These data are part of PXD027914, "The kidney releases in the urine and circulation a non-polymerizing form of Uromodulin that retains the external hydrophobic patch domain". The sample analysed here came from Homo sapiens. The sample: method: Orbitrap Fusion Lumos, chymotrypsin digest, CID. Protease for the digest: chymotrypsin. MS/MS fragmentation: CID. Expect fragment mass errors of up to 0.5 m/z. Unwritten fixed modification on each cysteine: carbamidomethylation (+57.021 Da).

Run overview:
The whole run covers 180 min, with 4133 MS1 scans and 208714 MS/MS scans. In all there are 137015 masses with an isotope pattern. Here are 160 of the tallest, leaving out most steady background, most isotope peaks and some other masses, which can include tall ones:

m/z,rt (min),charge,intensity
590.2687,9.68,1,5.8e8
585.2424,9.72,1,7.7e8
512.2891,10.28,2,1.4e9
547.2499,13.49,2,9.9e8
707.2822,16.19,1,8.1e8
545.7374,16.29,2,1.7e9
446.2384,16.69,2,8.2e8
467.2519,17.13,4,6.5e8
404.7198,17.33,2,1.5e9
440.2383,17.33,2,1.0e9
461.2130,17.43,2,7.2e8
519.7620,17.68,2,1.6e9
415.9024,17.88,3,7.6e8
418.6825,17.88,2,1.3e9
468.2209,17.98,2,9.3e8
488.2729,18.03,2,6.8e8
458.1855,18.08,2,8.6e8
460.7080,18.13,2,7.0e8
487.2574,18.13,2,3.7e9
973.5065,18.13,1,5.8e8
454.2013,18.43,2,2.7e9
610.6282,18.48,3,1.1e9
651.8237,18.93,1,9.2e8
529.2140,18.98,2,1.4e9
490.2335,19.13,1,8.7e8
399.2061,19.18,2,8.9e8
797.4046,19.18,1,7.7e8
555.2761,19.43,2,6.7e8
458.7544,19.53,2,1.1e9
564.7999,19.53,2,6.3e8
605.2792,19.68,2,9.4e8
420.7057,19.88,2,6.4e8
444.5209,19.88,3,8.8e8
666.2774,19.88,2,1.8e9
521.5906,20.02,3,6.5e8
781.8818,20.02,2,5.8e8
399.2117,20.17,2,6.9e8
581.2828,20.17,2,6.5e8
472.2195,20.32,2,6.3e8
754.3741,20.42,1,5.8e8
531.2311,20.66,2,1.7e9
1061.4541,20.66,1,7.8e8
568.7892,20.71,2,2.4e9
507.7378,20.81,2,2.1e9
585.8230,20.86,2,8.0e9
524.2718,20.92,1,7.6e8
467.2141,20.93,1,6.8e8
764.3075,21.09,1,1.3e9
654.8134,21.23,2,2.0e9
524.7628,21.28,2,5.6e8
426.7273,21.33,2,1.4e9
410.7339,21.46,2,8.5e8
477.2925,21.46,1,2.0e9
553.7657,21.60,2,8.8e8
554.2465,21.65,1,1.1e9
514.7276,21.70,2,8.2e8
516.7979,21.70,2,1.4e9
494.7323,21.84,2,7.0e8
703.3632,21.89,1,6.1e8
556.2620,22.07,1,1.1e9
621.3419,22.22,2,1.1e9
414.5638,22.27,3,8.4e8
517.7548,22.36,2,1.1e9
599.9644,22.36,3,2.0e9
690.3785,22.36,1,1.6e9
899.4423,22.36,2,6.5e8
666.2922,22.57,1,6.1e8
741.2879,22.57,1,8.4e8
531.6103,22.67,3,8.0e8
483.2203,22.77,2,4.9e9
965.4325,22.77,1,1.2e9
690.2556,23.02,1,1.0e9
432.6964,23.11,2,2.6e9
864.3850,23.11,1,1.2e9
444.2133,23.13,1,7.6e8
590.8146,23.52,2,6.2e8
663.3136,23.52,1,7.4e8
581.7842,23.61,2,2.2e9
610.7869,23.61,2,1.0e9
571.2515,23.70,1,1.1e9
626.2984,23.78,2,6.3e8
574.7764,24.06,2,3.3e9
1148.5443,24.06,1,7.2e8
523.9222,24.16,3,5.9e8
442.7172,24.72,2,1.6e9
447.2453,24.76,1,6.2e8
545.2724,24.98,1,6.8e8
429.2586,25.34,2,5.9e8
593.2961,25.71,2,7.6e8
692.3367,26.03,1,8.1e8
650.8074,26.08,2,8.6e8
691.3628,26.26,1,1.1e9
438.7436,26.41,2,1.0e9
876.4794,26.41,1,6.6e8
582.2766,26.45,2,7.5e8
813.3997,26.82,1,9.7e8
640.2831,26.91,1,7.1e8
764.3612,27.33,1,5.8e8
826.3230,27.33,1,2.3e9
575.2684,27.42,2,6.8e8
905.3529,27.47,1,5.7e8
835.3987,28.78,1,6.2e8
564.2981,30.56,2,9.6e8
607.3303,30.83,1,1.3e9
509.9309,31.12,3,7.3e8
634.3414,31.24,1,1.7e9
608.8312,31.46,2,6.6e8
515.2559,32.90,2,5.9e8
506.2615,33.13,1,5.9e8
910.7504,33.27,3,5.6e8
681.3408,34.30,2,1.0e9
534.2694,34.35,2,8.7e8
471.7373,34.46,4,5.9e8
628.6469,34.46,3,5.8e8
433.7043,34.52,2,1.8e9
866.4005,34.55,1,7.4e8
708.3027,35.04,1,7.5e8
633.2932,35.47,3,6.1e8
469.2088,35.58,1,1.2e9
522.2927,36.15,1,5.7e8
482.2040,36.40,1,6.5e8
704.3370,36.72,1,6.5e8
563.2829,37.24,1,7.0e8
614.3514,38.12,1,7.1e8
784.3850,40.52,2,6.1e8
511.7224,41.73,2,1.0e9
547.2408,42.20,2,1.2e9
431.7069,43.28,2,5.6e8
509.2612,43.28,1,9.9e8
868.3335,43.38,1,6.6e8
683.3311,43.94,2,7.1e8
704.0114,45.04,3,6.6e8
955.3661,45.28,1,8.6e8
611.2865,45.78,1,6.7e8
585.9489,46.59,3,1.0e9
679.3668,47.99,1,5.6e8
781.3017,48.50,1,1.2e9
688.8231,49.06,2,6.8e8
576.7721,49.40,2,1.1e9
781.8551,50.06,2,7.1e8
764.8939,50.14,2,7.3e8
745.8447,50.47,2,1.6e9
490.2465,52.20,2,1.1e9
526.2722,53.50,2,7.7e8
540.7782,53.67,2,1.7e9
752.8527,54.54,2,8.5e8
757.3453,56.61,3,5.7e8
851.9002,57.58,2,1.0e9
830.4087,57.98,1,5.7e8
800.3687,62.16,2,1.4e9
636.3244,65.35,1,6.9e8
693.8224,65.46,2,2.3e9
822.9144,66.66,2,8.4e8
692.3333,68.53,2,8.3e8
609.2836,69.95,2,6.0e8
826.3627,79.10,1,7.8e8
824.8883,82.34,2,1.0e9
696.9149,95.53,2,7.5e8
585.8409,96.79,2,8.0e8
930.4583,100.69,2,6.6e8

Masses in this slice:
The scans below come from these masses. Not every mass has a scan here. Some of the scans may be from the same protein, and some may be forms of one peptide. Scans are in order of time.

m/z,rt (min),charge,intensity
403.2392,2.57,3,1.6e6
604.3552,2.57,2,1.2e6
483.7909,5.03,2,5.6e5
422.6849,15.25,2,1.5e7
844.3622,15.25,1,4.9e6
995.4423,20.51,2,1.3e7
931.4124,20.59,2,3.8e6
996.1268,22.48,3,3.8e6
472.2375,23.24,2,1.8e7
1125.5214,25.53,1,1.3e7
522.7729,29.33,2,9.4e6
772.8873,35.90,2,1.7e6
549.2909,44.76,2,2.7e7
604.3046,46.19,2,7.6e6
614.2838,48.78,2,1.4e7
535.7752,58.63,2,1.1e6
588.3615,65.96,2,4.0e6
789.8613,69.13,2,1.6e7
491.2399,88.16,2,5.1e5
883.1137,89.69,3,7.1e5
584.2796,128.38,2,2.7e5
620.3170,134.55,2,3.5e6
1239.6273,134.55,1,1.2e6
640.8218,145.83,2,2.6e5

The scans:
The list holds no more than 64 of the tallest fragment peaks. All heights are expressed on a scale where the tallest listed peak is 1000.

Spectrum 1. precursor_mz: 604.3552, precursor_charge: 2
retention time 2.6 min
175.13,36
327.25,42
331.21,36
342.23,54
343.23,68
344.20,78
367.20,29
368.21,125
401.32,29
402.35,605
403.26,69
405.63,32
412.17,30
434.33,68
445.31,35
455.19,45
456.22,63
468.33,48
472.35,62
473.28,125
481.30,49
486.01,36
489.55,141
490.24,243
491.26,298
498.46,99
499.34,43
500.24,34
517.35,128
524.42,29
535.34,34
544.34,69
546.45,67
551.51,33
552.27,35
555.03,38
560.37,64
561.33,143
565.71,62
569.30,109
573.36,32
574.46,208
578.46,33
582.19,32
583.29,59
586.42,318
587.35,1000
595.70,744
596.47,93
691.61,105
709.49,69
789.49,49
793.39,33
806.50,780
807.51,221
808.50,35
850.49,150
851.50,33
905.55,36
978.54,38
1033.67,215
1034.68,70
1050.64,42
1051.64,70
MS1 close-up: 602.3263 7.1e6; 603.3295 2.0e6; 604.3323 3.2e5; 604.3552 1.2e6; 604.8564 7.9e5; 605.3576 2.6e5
Call: VLKGHRDVQR, probability 99%
From: Peptidoglycan recognition protein 1 (PGLYRP1, O75594)
Assignments: 806.50 = b7+, 595.70 = p-H2O++, 402.35 = y3+, 807.51 = b7+ 13C, 1033.67 = b9+, 850.49 = y7-NH3+, 489.55 = y8-H2O++, 517.35 = y4+, 691.61 = b6+, 498.46 = y8++, 1034.68 = b9+ 13C, 403.26 = y3+ 13C, 434.33 = y7++, 789.49 = b7-NH3+, 978.54 = y8-NH3+, 555.03 = y9++, 905.55 = b8+, 175.13 = y1+, 535.34 = b5+, 851.50 = y7-NH3+ 13C, 793.39 = y6-NH3+

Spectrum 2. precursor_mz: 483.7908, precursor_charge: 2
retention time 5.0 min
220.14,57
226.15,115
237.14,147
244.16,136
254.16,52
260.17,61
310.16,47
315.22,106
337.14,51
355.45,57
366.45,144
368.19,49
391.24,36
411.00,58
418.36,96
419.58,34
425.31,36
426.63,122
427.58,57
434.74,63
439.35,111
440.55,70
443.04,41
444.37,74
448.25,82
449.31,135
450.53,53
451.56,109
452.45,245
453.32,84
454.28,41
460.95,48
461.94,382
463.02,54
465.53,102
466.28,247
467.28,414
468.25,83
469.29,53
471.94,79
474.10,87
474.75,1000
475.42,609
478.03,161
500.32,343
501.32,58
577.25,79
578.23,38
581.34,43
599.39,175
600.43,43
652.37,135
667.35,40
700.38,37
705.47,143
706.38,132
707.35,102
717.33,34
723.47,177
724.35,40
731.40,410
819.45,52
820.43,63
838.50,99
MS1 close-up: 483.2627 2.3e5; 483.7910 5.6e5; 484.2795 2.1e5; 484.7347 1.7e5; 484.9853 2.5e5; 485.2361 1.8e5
Call: QQLPGKAPK, probability 98%
From: Immunoglobulin lambda variable 1-36 (IGLV1-36, A0A0B4J1U3)
Assignments: 474.75 = p-H2O++, 467.28 = b4+, 500.32 = y5+, 723.47 = b7+, 705.47 = b7-H2O+, 244.16 = y2+, 652.37 = b6+, 449.31 = b4-H2O+, 226.15 = y2-H2O+, 315.22 = y3+, 838.50 = y8+, 468.25 = b4+ 13C, 820.43 = b8+, 501.32 = y5+ 13C, 724.35 = b7+ 13C, 425.31 = y4-H2O+

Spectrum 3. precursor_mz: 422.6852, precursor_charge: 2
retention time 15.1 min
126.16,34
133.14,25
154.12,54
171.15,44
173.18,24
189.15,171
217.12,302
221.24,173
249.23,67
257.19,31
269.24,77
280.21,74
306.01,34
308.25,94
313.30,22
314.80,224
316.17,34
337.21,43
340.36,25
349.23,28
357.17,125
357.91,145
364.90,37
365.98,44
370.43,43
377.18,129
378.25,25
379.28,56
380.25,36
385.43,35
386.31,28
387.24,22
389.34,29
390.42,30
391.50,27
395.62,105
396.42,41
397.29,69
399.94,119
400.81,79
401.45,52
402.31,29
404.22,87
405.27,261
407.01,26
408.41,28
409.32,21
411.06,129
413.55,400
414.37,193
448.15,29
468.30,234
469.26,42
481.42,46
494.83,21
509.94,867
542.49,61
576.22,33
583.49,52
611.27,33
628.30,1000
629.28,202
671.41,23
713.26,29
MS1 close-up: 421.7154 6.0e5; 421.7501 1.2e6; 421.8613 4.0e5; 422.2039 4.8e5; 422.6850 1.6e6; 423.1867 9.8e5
Call: SECAQHL, probability 98%
From: Peptidoglycan recognition protein 1 (PGLYRP1, O75594)
Assignments: 628.30 = y5+, 413.55 = p-H2O++, 217.12 = b2+, 468.30 = y4+, 314.80 = y5++, 629.28 = y5+ 13C, 189.15 = a2+, 377.18 = b3+, 357.17 = b6++, 269.24 = y2+, 397.29 = y3+, 469.26 = y4+ 13C, 576.22 = b5+, 611.27 = y5-NH3+, 713.26 = b6+, 448.15 = b4+, 349.23 = a3+, 378.25 = b3+ 13C

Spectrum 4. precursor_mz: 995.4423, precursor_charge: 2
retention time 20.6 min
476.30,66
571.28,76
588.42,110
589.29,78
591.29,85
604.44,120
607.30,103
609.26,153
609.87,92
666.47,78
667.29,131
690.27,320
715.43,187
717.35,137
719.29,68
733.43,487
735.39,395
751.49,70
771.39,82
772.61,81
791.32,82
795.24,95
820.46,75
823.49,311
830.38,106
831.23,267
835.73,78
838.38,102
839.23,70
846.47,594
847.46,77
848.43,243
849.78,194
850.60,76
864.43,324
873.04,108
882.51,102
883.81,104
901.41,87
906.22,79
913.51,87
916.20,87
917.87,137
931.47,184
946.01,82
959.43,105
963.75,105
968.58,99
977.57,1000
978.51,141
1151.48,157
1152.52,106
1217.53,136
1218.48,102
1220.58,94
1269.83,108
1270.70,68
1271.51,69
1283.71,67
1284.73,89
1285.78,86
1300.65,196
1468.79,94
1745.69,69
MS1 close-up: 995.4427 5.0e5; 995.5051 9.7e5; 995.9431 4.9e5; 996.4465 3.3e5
Call: VVVSHTAGSSCNTPASCQQ, probability 90%
From: Peptidoglycan recognition protein 1 (PGLYRP1, O75594)
Assignments: 733.43 = b8-H2O+, 690.27 = y6+, 1300.65 = b13+, 838.38 = b9+, 1468.79 = b15+ or y14+, 791.32 = y7+, 946.01 = y18++, 666.47 = a7+, 820.46 = b9-H2O+, 839.23 = b9+ 13C, 751.49 = b8+, 1283.71 = b13-NH3+

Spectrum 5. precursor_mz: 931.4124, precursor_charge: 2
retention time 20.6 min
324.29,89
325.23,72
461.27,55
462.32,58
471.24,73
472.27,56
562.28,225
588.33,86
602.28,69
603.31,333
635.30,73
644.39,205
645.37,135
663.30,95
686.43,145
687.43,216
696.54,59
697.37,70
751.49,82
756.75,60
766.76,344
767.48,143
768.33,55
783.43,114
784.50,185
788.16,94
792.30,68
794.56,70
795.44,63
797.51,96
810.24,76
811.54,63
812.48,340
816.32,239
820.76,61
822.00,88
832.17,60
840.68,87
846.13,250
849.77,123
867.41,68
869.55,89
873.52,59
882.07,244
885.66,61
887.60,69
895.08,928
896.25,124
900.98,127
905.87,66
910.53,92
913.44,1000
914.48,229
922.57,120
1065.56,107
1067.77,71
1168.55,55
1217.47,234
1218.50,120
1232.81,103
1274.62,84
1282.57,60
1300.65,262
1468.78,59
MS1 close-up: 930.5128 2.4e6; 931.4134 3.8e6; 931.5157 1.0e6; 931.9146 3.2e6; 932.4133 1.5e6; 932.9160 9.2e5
Against scan 4, this peptide measures about 128.06 Da lighter. The peaks in common include scan 4's b8+ and b13+. Moved by the same mass, divided by the ion's charge: that scan's y6+ to 562.28 (y5+ here), y7+ to 663.30 (y6+ here), y18++ to 882.07 (y17++ here).
Call: VVVSHTAGSSCNTPASCQ, probability 90%
From: Peptidoglycan recognition protein 1 (PGLYRP1, O75594)
Assignments: 1300.65 = b13+, 882.07 = y17++, 562.28 = y5+, 922.57 = p-H2O++, 663.30 = y6+, 751.49 = b8+, 1282.57 = b13-H2O+, 1468.78 = b15+, 1168.55 = y11+

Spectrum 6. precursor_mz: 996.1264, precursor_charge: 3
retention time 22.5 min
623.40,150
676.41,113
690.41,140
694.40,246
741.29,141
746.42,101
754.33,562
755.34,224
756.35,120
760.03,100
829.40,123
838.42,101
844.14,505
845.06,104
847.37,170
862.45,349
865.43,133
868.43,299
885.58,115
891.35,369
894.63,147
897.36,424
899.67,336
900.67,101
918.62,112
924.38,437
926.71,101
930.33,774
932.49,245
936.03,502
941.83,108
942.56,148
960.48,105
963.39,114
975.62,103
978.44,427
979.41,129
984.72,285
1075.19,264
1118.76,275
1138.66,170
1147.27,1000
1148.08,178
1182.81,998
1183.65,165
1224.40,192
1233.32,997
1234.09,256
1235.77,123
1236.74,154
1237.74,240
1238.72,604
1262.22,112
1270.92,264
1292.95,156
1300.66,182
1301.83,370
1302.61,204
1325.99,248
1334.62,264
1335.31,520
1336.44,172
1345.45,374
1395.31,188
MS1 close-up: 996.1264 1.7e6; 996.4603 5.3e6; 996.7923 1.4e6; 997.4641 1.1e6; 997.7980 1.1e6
Call: VVVSHTAGSSCNTPASCQQQARNVQHY, probability 90%
From: Peptidoglycan recognition protein 1 (PGLYRP1, O75594)
Assignments: 1147.27 = y20++, 1182.81 = y21++, 1233.32 = y22++, 930.33 = y25+++, 844.14 = y14++, 936.03 = b26+++, 897.36 = y24+++, 1345.45 = y24++, 1301.83 = y23++, 1118.76 = y19++, 1270.92 = b24++, 1075.19 = y18++, 1334.62 = b25++, 694.40 = b7+, 1300.66 = b13+, 623.40 = b6+, 894.63 = y15++, 963.39 = y26+++, 676.41 = b7-H2O+, 838.42 = b9+, 760.03 = y12++

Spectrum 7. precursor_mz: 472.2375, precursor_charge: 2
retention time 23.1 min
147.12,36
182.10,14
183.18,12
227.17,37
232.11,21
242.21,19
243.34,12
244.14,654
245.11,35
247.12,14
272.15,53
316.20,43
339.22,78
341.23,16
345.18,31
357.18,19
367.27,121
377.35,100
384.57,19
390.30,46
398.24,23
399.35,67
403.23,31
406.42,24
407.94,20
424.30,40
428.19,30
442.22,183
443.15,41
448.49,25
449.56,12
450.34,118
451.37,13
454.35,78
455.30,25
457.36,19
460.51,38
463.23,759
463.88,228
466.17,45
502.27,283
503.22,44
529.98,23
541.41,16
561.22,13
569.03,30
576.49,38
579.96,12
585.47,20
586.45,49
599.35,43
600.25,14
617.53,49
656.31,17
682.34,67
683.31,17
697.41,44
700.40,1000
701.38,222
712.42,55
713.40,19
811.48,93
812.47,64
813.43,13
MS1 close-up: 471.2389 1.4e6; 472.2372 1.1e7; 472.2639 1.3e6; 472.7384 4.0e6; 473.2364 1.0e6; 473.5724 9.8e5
Call: MDRVPTPQ, probability 99%
From: Peptidoglycan recognition protein 1 (PGLYRP1, O75594)
Assignments: 700.40 = b6+, 463.23 = p-H2O++, 244.14 = y2+, 502.27 = b4+, 701.38 = b6+ 13C, 442.22 = y4+, 682.34 = b6-H2O+, 503.22 = b4+ 13C, 697.41 = y6+, 599.35 = b5+, 443.15 = y4+ 13C, 424.30 = y4-H2O+, 227.17 = y2-NH3+, 147.12 = y1+, 345.18 = y3+, 403.23 = b3+, 600.25 = b5+ 13C

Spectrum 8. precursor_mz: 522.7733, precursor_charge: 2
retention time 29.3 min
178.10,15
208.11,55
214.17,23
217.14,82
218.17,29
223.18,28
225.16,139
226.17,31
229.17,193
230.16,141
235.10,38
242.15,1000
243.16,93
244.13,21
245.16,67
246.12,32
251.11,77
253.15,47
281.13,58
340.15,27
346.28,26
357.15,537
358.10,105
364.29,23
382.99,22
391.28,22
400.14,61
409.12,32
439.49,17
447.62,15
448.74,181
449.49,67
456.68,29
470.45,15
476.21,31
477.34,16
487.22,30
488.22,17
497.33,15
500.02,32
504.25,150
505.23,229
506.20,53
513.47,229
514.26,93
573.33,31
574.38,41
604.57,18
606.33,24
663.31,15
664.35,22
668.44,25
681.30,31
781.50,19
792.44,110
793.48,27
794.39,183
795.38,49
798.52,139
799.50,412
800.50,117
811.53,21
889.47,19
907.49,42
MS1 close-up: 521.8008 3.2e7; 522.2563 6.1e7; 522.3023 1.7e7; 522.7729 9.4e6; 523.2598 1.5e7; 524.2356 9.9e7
Call: HLIQNWPH, probability 90%
From: Peptidoglycan recognition protein 1 (PGLYRP1, O75594)
Assignments: 794.39 = y6+, 792.44 = b6+, 251.11 = b2+, 795.38 = y6+ 13C, 253.15 = y2+, 907.49 = y7+, 235.10 = y2-H2O+, 681.30 = y5+, 223.18 = a2+, 793.48 = b6+ 13C, 346.28 = b3-H2O+, 606.33 = b5+, 364.29 = b3+, 664.35 = y5-NH3+

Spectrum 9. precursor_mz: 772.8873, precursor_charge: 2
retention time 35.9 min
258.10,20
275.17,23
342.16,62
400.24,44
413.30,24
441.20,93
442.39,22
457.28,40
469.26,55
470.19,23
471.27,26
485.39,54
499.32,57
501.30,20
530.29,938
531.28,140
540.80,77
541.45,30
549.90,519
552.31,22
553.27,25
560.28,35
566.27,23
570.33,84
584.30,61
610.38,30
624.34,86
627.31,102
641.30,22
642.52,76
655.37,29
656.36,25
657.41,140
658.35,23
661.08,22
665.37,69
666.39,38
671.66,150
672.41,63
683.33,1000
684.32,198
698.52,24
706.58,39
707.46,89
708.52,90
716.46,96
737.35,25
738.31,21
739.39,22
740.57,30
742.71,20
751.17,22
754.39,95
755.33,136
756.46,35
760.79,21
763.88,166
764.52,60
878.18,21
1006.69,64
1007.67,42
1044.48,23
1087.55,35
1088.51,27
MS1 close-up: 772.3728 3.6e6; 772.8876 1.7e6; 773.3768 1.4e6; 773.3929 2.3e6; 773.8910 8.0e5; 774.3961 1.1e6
Call: none found

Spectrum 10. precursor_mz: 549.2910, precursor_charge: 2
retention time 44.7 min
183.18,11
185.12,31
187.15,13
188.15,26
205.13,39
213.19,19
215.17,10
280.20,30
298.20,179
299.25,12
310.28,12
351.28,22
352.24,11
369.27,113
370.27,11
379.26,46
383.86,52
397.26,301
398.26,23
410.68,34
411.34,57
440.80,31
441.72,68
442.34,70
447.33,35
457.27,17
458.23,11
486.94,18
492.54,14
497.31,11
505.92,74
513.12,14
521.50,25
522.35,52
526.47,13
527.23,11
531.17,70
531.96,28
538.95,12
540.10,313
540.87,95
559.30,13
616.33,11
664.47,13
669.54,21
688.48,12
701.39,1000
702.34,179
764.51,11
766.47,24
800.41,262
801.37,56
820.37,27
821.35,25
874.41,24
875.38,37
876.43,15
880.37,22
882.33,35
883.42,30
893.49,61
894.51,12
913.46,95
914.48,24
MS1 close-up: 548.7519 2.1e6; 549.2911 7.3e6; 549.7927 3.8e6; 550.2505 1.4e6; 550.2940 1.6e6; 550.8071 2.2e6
Call: SPIVPRNEW, probability 99%
From: Peptidoglycan recognition protein 1 (PGLYRP1, O75594)
Assignments: 701.39 = y5+, 540.10 = p-H2O++, 397.26 = b4+, 800.41 = y6+, 702.34 = y5+ 13C, 298.20 = b3+, 369.27 = a4+, 913.46 = y7+, 505.92 = y8++, 893.49 = b8+, 801.37 = y6+ 13C, 379.26 = b4-H2O+, 205.13 = y1+, 185.12 = b2+, 280.20 = b3-H2O+, 914.48 = y7+ 13C, 398.26 = b4+ 13C, 351.28 = y5++, 894.51 = b8+ 13C

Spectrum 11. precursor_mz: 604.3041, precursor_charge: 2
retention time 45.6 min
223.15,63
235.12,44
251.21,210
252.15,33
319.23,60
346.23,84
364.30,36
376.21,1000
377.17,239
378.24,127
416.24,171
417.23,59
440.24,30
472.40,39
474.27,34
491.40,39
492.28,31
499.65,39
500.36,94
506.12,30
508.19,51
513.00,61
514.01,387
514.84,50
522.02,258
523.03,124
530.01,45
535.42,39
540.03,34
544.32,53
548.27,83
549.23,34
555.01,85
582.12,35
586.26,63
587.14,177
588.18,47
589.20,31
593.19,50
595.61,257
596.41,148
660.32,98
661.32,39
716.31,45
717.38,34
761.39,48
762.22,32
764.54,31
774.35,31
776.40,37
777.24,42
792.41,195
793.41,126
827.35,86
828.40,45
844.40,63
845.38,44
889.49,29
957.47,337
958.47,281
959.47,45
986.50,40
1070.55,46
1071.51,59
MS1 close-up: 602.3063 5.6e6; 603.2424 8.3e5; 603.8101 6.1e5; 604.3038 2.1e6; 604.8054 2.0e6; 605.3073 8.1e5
Against scan 8, the neutral mass is about 163.06 Da heavier. The peaks in common include that scan's b2+, b3+ and b6+. Shifted by that mass: scan 8's y2+ to 416.24 (y3+ here), y5+ to 844.40 (y6+ here), y6+ to 957.47 (y7+ here), y7+ to 1070.55 (y8+ here).
Call: HLIQNWPHY, probability 99%
From: Peptidoglycan recognition protein 1 (PGLYRP1, O75594)
Assignments: 514.01 = b8++, 957.47 = y7+, 595.61 = p-H2O++, 251.21 = b2+, 792.41 = b6+, 416.24 = y3+, 793.41 = b6+ 13C, 827.35 = y6-NH3+, 346.23 = b3-H2O+, 844.40 = y6+, 223.15 = a2+, 319.23 = y2+, 417.23 = y3+ 13C, 1070.55 = y8+, 716.31 = y5+, 828.40 = y6-NH3+ 13C, 364.30 = b3+, 474.27 = b4-H2O+, 492.28 = b4+, 774.35 = b6-H2O+, 889.49 = b7+

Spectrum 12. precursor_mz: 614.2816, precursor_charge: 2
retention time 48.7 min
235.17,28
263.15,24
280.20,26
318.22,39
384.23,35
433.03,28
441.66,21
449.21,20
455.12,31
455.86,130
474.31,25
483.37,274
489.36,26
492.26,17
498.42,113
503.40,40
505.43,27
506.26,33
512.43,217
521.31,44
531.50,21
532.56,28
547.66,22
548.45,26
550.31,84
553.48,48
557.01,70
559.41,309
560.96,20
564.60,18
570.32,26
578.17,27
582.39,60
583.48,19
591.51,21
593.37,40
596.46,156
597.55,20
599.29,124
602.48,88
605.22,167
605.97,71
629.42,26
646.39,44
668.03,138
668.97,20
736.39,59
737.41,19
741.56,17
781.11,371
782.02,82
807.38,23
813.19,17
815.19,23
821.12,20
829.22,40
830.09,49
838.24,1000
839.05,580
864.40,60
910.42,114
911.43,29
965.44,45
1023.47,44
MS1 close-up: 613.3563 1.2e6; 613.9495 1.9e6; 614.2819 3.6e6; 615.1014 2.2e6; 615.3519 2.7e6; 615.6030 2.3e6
Call: N[Deamidated]FTGAHSGHLW, probability 98%
From: Peptidoglycan recognition protein 1 (PGLYRP1, O75594)
Assignments: 483.37 = y9++, 512.43 = b10++ or y4+, 605.22 = p-H2O++, 455.86 = b9++, 599.29 = y5+, 910.42 = b9+, 864.40 = y8+, 736.39 = y6+, 965.44 = y9+, 1023.47 = b10+, 318.22 = y2+, 911.43 = b9+ 13C, 235.17 = a2+, 629.42 = b6+, 263.15 = b2+, 807.38 = y7+, 737.41 = y6+ 13C, 492.26 = b5+

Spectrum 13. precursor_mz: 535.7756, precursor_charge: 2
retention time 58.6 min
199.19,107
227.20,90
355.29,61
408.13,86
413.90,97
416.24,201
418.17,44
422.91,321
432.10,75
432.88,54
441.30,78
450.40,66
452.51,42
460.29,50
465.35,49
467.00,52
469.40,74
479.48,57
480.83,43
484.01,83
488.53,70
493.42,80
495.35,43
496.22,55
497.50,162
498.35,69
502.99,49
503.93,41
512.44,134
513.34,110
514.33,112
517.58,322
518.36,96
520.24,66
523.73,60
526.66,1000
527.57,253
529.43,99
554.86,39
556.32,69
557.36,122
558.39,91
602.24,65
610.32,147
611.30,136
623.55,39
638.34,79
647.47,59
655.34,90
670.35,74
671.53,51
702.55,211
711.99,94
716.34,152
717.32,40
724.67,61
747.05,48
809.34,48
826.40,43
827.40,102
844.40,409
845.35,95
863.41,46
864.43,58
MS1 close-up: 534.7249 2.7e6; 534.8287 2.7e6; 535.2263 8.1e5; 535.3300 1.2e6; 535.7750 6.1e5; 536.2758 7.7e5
Relative to scan 11, this peptide measures about 137.06 Da lighter. The peaks in common include scan 11's y3+, y5+ and y6+. Shifted by that mass: scan 11's b3+ to 227.20 (b2+ here), b4+ to 355.29 (b3+ here), b6+ to 655.34 (b5+ here).
Call: LIQNWPHY, probability 99%
From: Peptidoglycan recognition protein 1 (PGLYRP1, O75594)
Assignments: 526.66 = p-H2O++, 844.40 = y6+, 422.91 = y6++, 416.24 = y3+, 716.34 = y5+, 199.19 = a2+, 827.40 = y6-NH3+, 845.35 = y6+ 13C, 655.34 = b5+, 227.20 = b2+, 638.34 = b5-NH3+, 441.30 = a4+, 469.40 = b4+, 602.24 = y4+, 355.29 = b3+, 826.40 = y6-H2O+, 717.32 = y5+ 13C

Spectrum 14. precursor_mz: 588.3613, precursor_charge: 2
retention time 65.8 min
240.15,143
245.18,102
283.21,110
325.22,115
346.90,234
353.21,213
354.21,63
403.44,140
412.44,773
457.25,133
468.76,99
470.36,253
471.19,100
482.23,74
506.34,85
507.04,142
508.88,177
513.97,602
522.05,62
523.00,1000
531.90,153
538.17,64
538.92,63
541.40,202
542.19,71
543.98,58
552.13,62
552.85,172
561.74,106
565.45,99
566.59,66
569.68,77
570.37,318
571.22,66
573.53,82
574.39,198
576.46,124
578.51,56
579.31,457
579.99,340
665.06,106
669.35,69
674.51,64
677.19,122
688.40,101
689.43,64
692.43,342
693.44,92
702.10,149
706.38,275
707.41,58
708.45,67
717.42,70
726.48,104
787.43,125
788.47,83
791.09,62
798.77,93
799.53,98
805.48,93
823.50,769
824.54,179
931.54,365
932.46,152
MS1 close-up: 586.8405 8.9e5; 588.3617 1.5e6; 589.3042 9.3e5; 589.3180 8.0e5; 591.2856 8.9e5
Call: [Gln->pyro-Glu]-QQLPGKAPKLL, probability 99%
From: Immunoglobulin lambda variable 1-36 (IGLV1-36, A0A0B4J1U3)
Assignments: 523.00 = b10++, 412.44 = y8++, 823.50 = y8+, 579.31 = p-H2O++, 931.54 = b9+, 706.38 = b7+, 470.36 = y4+, 353.21 = b3+, 541.40 = y5+, 824.54 = y8+ 13C, 932.46 = b9+ 13C, 240.15 = b2+, 325.22 = a3+, 726.48 = y7+, 245.18 = y2+, 688.40 = b7-H2O+, 471.19 = y4+ 13C, 669.35 = y6+, 708.45 = y7-H2O+, 354.21 = b3+ 13C, 707.41 = b7+ 13C

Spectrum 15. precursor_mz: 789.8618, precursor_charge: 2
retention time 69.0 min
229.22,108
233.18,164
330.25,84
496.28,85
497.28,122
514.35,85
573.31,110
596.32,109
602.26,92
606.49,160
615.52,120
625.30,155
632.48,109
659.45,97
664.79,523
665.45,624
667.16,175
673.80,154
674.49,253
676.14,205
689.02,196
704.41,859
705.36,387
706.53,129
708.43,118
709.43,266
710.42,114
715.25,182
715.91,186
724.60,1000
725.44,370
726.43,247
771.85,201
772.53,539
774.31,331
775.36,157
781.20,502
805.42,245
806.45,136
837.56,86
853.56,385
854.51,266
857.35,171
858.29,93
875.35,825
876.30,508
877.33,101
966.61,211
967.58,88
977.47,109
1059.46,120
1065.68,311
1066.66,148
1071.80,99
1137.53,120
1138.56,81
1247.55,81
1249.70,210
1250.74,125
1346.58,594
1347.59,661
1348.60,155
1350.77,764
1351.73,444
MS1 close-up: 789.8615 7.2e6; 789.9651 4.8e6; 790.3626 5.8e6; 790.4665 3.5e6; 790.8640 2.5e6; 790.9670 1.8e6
Call: LAPCCGDTPSSTVTL, probability 99%
Assignments: 704.41 = y7+, 875.35 = b8+, 1346.58 = b13+, 876.30 = b8+ 13C, 781.20 = p-H2O++, 705.36 = y7+ 13C, 774.31 = b7+, 805.42 = y8+, 857.35 = b8-H2O+, 233.18 = y2+, 775.36 = b7+ 13C, 806.45 = y8+ 13C, 1059.46 = b10+, 1137.53 = y11+, 977.47 = y10+, 858.29 = b8-H2O+ 13C, 602.26 = b5+, 1138.56 = y11+ 13C, 1247.55 = b12+

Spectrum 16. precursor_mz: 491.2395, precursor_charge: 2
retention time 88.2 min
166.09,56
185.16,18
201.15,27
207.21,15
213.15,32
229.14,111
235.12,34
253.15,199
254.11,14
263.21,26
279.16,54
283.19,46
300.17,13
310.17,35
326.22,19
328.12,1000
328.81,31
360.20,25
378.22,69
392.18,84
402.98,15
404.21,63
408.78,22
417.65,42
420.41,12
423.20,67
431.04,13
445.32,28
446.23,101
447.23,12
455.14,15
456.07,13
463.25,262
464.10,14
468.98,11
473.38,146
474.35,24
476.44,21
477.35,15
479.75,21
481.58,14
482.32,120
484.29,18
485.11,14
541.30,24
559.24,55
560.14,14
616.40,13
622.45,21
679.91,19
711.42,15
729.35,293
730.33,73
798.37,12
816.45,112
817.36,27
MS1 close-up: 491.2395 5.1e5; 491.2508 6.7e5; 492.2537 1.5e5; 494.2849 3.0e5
Call: NPM[Oxidation]SIGISF, probability 95%
From: Peptidoglycan recognition protein 1 (PGLYRP1, O75594)
Assignments: 729.35 = b7+, 253.15 = y2+, 482.32 = p-H2O++, 816.45 = b8+, 446.23 = b4+, 730.33 = b7+ 13C, 423.20 = y4+, 166.09 = y1+, 559.24 = b5+, 235.12 = y2-H2O+, 817.36 = b8+ 13C, 541.30 = b5-H2O+, 560.14 = b5+ 13C, 447.23 = b4+ 13C

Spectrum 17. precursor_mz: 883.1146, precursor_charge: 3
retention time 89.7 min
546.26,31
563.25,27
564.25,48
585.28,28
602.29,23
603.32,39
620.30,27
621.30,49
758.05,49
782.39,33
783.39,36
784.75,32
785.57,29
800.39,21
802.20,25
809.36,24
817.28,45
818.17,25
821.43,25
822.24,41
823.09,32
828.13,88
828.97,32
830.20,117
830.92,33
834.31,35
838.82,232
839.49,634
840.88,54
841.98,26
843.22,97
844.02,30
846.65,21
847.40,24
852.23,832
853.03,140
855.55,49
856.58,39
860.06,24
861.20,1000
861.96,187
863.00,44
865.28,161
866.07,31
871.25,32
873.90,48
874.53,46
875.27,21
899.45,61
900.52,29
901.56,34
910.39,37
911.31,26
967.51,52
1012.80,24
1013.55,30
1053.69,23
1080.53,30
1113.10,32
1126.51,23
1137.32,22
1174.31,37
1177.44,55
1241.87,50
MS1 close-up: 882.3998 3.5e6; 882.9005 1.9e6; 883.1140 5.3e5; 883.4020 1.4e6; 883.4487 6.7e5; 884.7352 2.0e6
Call: NWLEKEVPKGGVTEISAADKAEEF, probability 90%
From: Xaa-Pro aminopeptidase 1 (XPNPEP1, Q9NQW7)
Assignments: 839.49 = y23-H2O+++ or y23-NH3+++, 828.13 = b23+++, 899.45 = b7+, 967.51 = y9+, 1080.53 = y10+, 900.52 = b7+ 13C, 809.36 = y7+, 800.39 = b6+

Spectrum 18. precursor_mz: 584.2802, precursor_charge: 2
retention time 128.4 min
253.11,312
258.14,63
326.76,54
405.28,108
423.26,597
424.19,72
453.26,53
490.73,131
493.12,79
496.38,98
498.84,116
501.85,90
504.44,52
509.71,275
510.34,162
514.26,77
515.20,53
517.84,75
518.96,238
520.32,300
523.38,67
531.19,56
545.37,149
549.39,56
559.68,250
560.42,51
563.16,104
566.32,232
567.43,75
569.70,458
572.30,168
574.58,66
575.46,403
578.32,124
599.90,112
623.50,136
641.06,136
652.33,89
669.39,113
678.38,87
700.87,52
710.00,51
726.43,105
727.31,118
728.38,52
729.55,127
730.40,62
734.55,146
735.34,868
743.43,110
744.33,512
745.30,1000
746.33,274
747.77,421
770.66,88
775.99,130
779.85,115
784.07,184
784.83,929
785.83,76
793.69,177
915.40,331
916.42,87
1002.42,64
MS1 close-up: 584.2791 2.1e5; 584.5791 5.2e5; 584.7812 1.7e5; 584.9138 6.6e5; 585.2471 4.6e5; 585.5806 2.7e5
Compared with scan 16, the neutral mass is about 186.08 Da heavier. Recurring here: scan 16's y2+ and y4+. Moved by the same mass: scan 16's b5+ to 745.30 (b6+ here), b7+ to 915.40 (b8+ here), b8+ to 1002.42 (b9+ here).
Call: WNPM[Oxidation]SIGISF, probability 70% / anything else, probability 30%
From: Peptidoglycan recognition protein 1 (PGLYRP1, O75594), if the peptide is right
Assignments: 745.30 = b6+, 423.26 = y4+, 575.46 = p-H2O++, 915.40 = b8+, 253.11 = y2+, 746.33 = b6+ 13C, 545.37 = b4+, 623.50 = y6+, 727.31 = b6-H2O+, 405.28 = y4-H2O+, 916.42 = b8+ 13C, 424.19 = y4+ 13C, 1002.42 = b9+

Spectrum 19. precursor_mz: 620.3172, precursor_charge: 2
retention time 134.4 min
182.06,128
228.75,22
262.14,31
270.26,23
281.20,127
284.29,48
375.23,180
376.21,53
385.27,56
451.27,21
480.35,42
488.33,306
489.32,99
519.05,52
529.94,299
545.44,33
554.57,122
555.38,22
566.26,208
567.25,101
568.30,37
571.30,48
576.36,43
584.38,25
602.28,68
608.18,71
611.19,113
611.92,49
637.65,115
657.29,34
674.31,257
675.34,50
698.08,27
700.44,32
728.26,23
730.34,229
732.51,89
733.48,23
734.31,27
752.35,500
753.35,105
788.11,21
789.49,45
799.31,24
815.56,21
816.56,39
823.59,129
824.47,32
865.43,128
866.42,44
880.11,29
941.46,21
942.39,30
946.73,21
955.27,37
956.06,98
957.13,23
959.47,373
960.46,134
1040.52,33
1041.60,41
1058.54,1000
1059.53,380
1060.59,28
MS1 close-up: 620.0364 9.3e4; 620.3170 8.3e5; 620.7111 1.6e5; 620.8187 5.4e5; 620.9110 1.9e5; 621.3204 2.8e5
Call: NFLIGEDGLVY, probability 99%
From: Peptidoglycan recognition protein 1 (PGLYRP1, O75594)
Assignments: 1058.54 = b10+, 752.35 = y7+, 1059.53 = b10+ 13C, 959.47 = b9+, 488.33 = b4+, 674.31 = b6+, 566.26 = y5+, 375.23 = b3+, 865.43 = y8+, 182.06 = y1+, 281.20 = y2+, 611.19 = p-H2O++, 753.35 = y7+ 13C, 567.25 = y5+ 13C, 489.32 = b4+ 13C, 675.34 = b6+ 13C, 789.49 = b7+, 866.42 = y8+ 13C, 1041.60 = b10-NH3+, 657.29 = b6-NH3+, 545.44 = b5+, 1040.52 = b10-H2O+, 262.14 = b2+, 942.39 = b9-NH3+, 734.31 = y7-H2O+, 451.27 = y4+, 941.46 = b9-H2O+

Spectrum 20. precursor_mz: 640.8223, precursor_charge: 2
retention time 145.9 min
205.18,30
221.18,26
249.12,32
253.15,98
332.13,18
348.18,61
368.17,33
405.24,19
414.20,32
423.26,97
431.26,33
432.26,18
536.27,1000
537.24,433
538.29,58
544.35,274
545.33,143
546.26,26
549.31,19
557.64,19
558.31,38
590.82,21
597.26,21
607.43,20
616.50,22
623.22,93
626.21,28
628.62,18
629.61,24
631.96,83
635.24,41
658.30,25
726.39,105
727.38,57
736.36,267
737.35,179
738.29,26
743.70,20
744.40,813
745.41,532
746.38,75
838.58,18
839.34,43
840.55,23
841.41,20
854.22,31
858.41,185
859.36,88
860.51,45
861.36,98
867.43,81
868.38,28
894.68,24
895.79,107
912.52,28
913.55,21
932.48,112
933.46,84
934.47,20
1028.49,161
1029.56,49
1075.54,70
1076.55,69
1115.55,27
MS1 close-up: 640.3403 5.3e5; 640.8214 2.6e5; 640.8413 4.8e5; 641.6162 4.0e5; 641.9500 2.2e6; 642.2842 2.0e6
Relative to scan 16, this peptide measures about 299.17 Da heavier. Recurring here: scan 16's y2+ and y4+. Moved by the same mass: scan 16's b5+ to 858.41 (b7+ here), b7+ to 1028.49 (b9+ here), b8+ to 1115.55 (b10+ here).
Call: LWNPM[Oxidation]SIGISF, probability 95%
From: Peptidoglycan recognition protein 1 (PGLYRP1, O75594)
Assignments: 536.27 = y5+, 537.24 = y5+ 13C, 858.41 = b7+, 1028.49 = b9+, 253.15 = y2+, 423.26 = y4+, 623.22 = y6+, 859.36 = b7+ 13C, 631.96 = p-H2O++, 867.43 = y8+, 348.18 = y3-H2O+, 1029.56 = b9+ 13C, 414.20 = b3+, 868.38 = y8+ 13C, 1115.55 = b10+, 658.30 = b5+, 405.24 = y4-H2O+

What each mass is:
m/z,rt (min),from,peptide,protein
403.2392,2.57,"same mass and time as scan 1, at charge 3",VLKGHRDVQR,PGLYRP1
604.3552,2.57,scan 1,VLKGHRDVQR,PGLYRP1
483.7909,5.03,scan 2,QQLPGKAPK,IGLV1-36
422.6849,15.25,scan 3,SECAQHL,PGLYRP1
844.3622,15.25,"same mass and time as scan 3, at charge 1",SECAQHL,PGLYRP1
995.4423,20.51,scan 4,VVVSHTAGSSCNTPASCQQ,PGLYRP1
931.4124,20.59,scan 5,VVVSHTAGSSCNTPASCQ,PGLYRP1
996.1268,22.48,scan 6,VVVSHTAGSSCNTPASCQQQARNVQHY,PGLYRP1
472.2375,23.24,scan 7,MDRVPTPQ,PGLYRP1
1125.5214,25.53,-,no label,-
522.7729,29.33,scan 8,HLIQNWPH,PGLYRP1
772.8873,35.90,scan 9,no label,-
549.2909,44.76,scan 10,SPIVPRNEW,PGLYRP1
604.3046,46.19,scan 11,HLIQNWPHY,PGLYRP1
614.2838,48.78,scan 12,N[Deamidated]FTGAHSGHLW,PGLYRP1
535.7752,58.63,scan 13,LIQNWPHY,PGLYRP1
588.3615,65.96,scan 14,[Gln->pyro-Glu]-QQLPGKAPKLL,IGLV1-36
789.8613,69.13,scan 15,LAPCCGDTPSSTVTL,-
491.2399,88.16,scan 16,NPM[Oxidation]SIGISF,PGLYRP1
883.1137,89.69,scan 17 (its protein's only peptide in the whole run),NWLEKEVPKGGVTEISAADKAEEF,XPNPEP1 (rests on one peptide)
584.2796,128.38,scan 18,WNPM[Oxidation]SIGISF (uncertain),"PGLYRP1, if the peptide is right"
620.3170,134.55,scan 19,NFLIGEDGLVY,PGLYRP1
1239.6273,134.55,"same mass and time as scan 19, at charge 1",NFLIGEDGLVY,PGLYRP1
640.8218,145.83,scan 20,LWNPM[Oxidation]SIGISF,PGLYRP1

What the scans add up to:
- Scans 1, 3, 4, 5, 6, 7, 8, 10, 11, 12, 13, 16, 19 and 20: 14 peptides of Peptidoglycan recognition protein 1 (PGLYRP1, O75594). These scans cover residues 31-39, 44-50, 57-83, 96-106, 112-131, 136-143, 166-175 and 185-193 of its 196 residues. Scan 18 may belong here too.
- Scans 2 and 14: 2 peptides of Immunoglobulin lambda variable 1-36 (IGLV1-36, A0A0B4J1U3). These scans cover residues 57-67 of its 117 residues.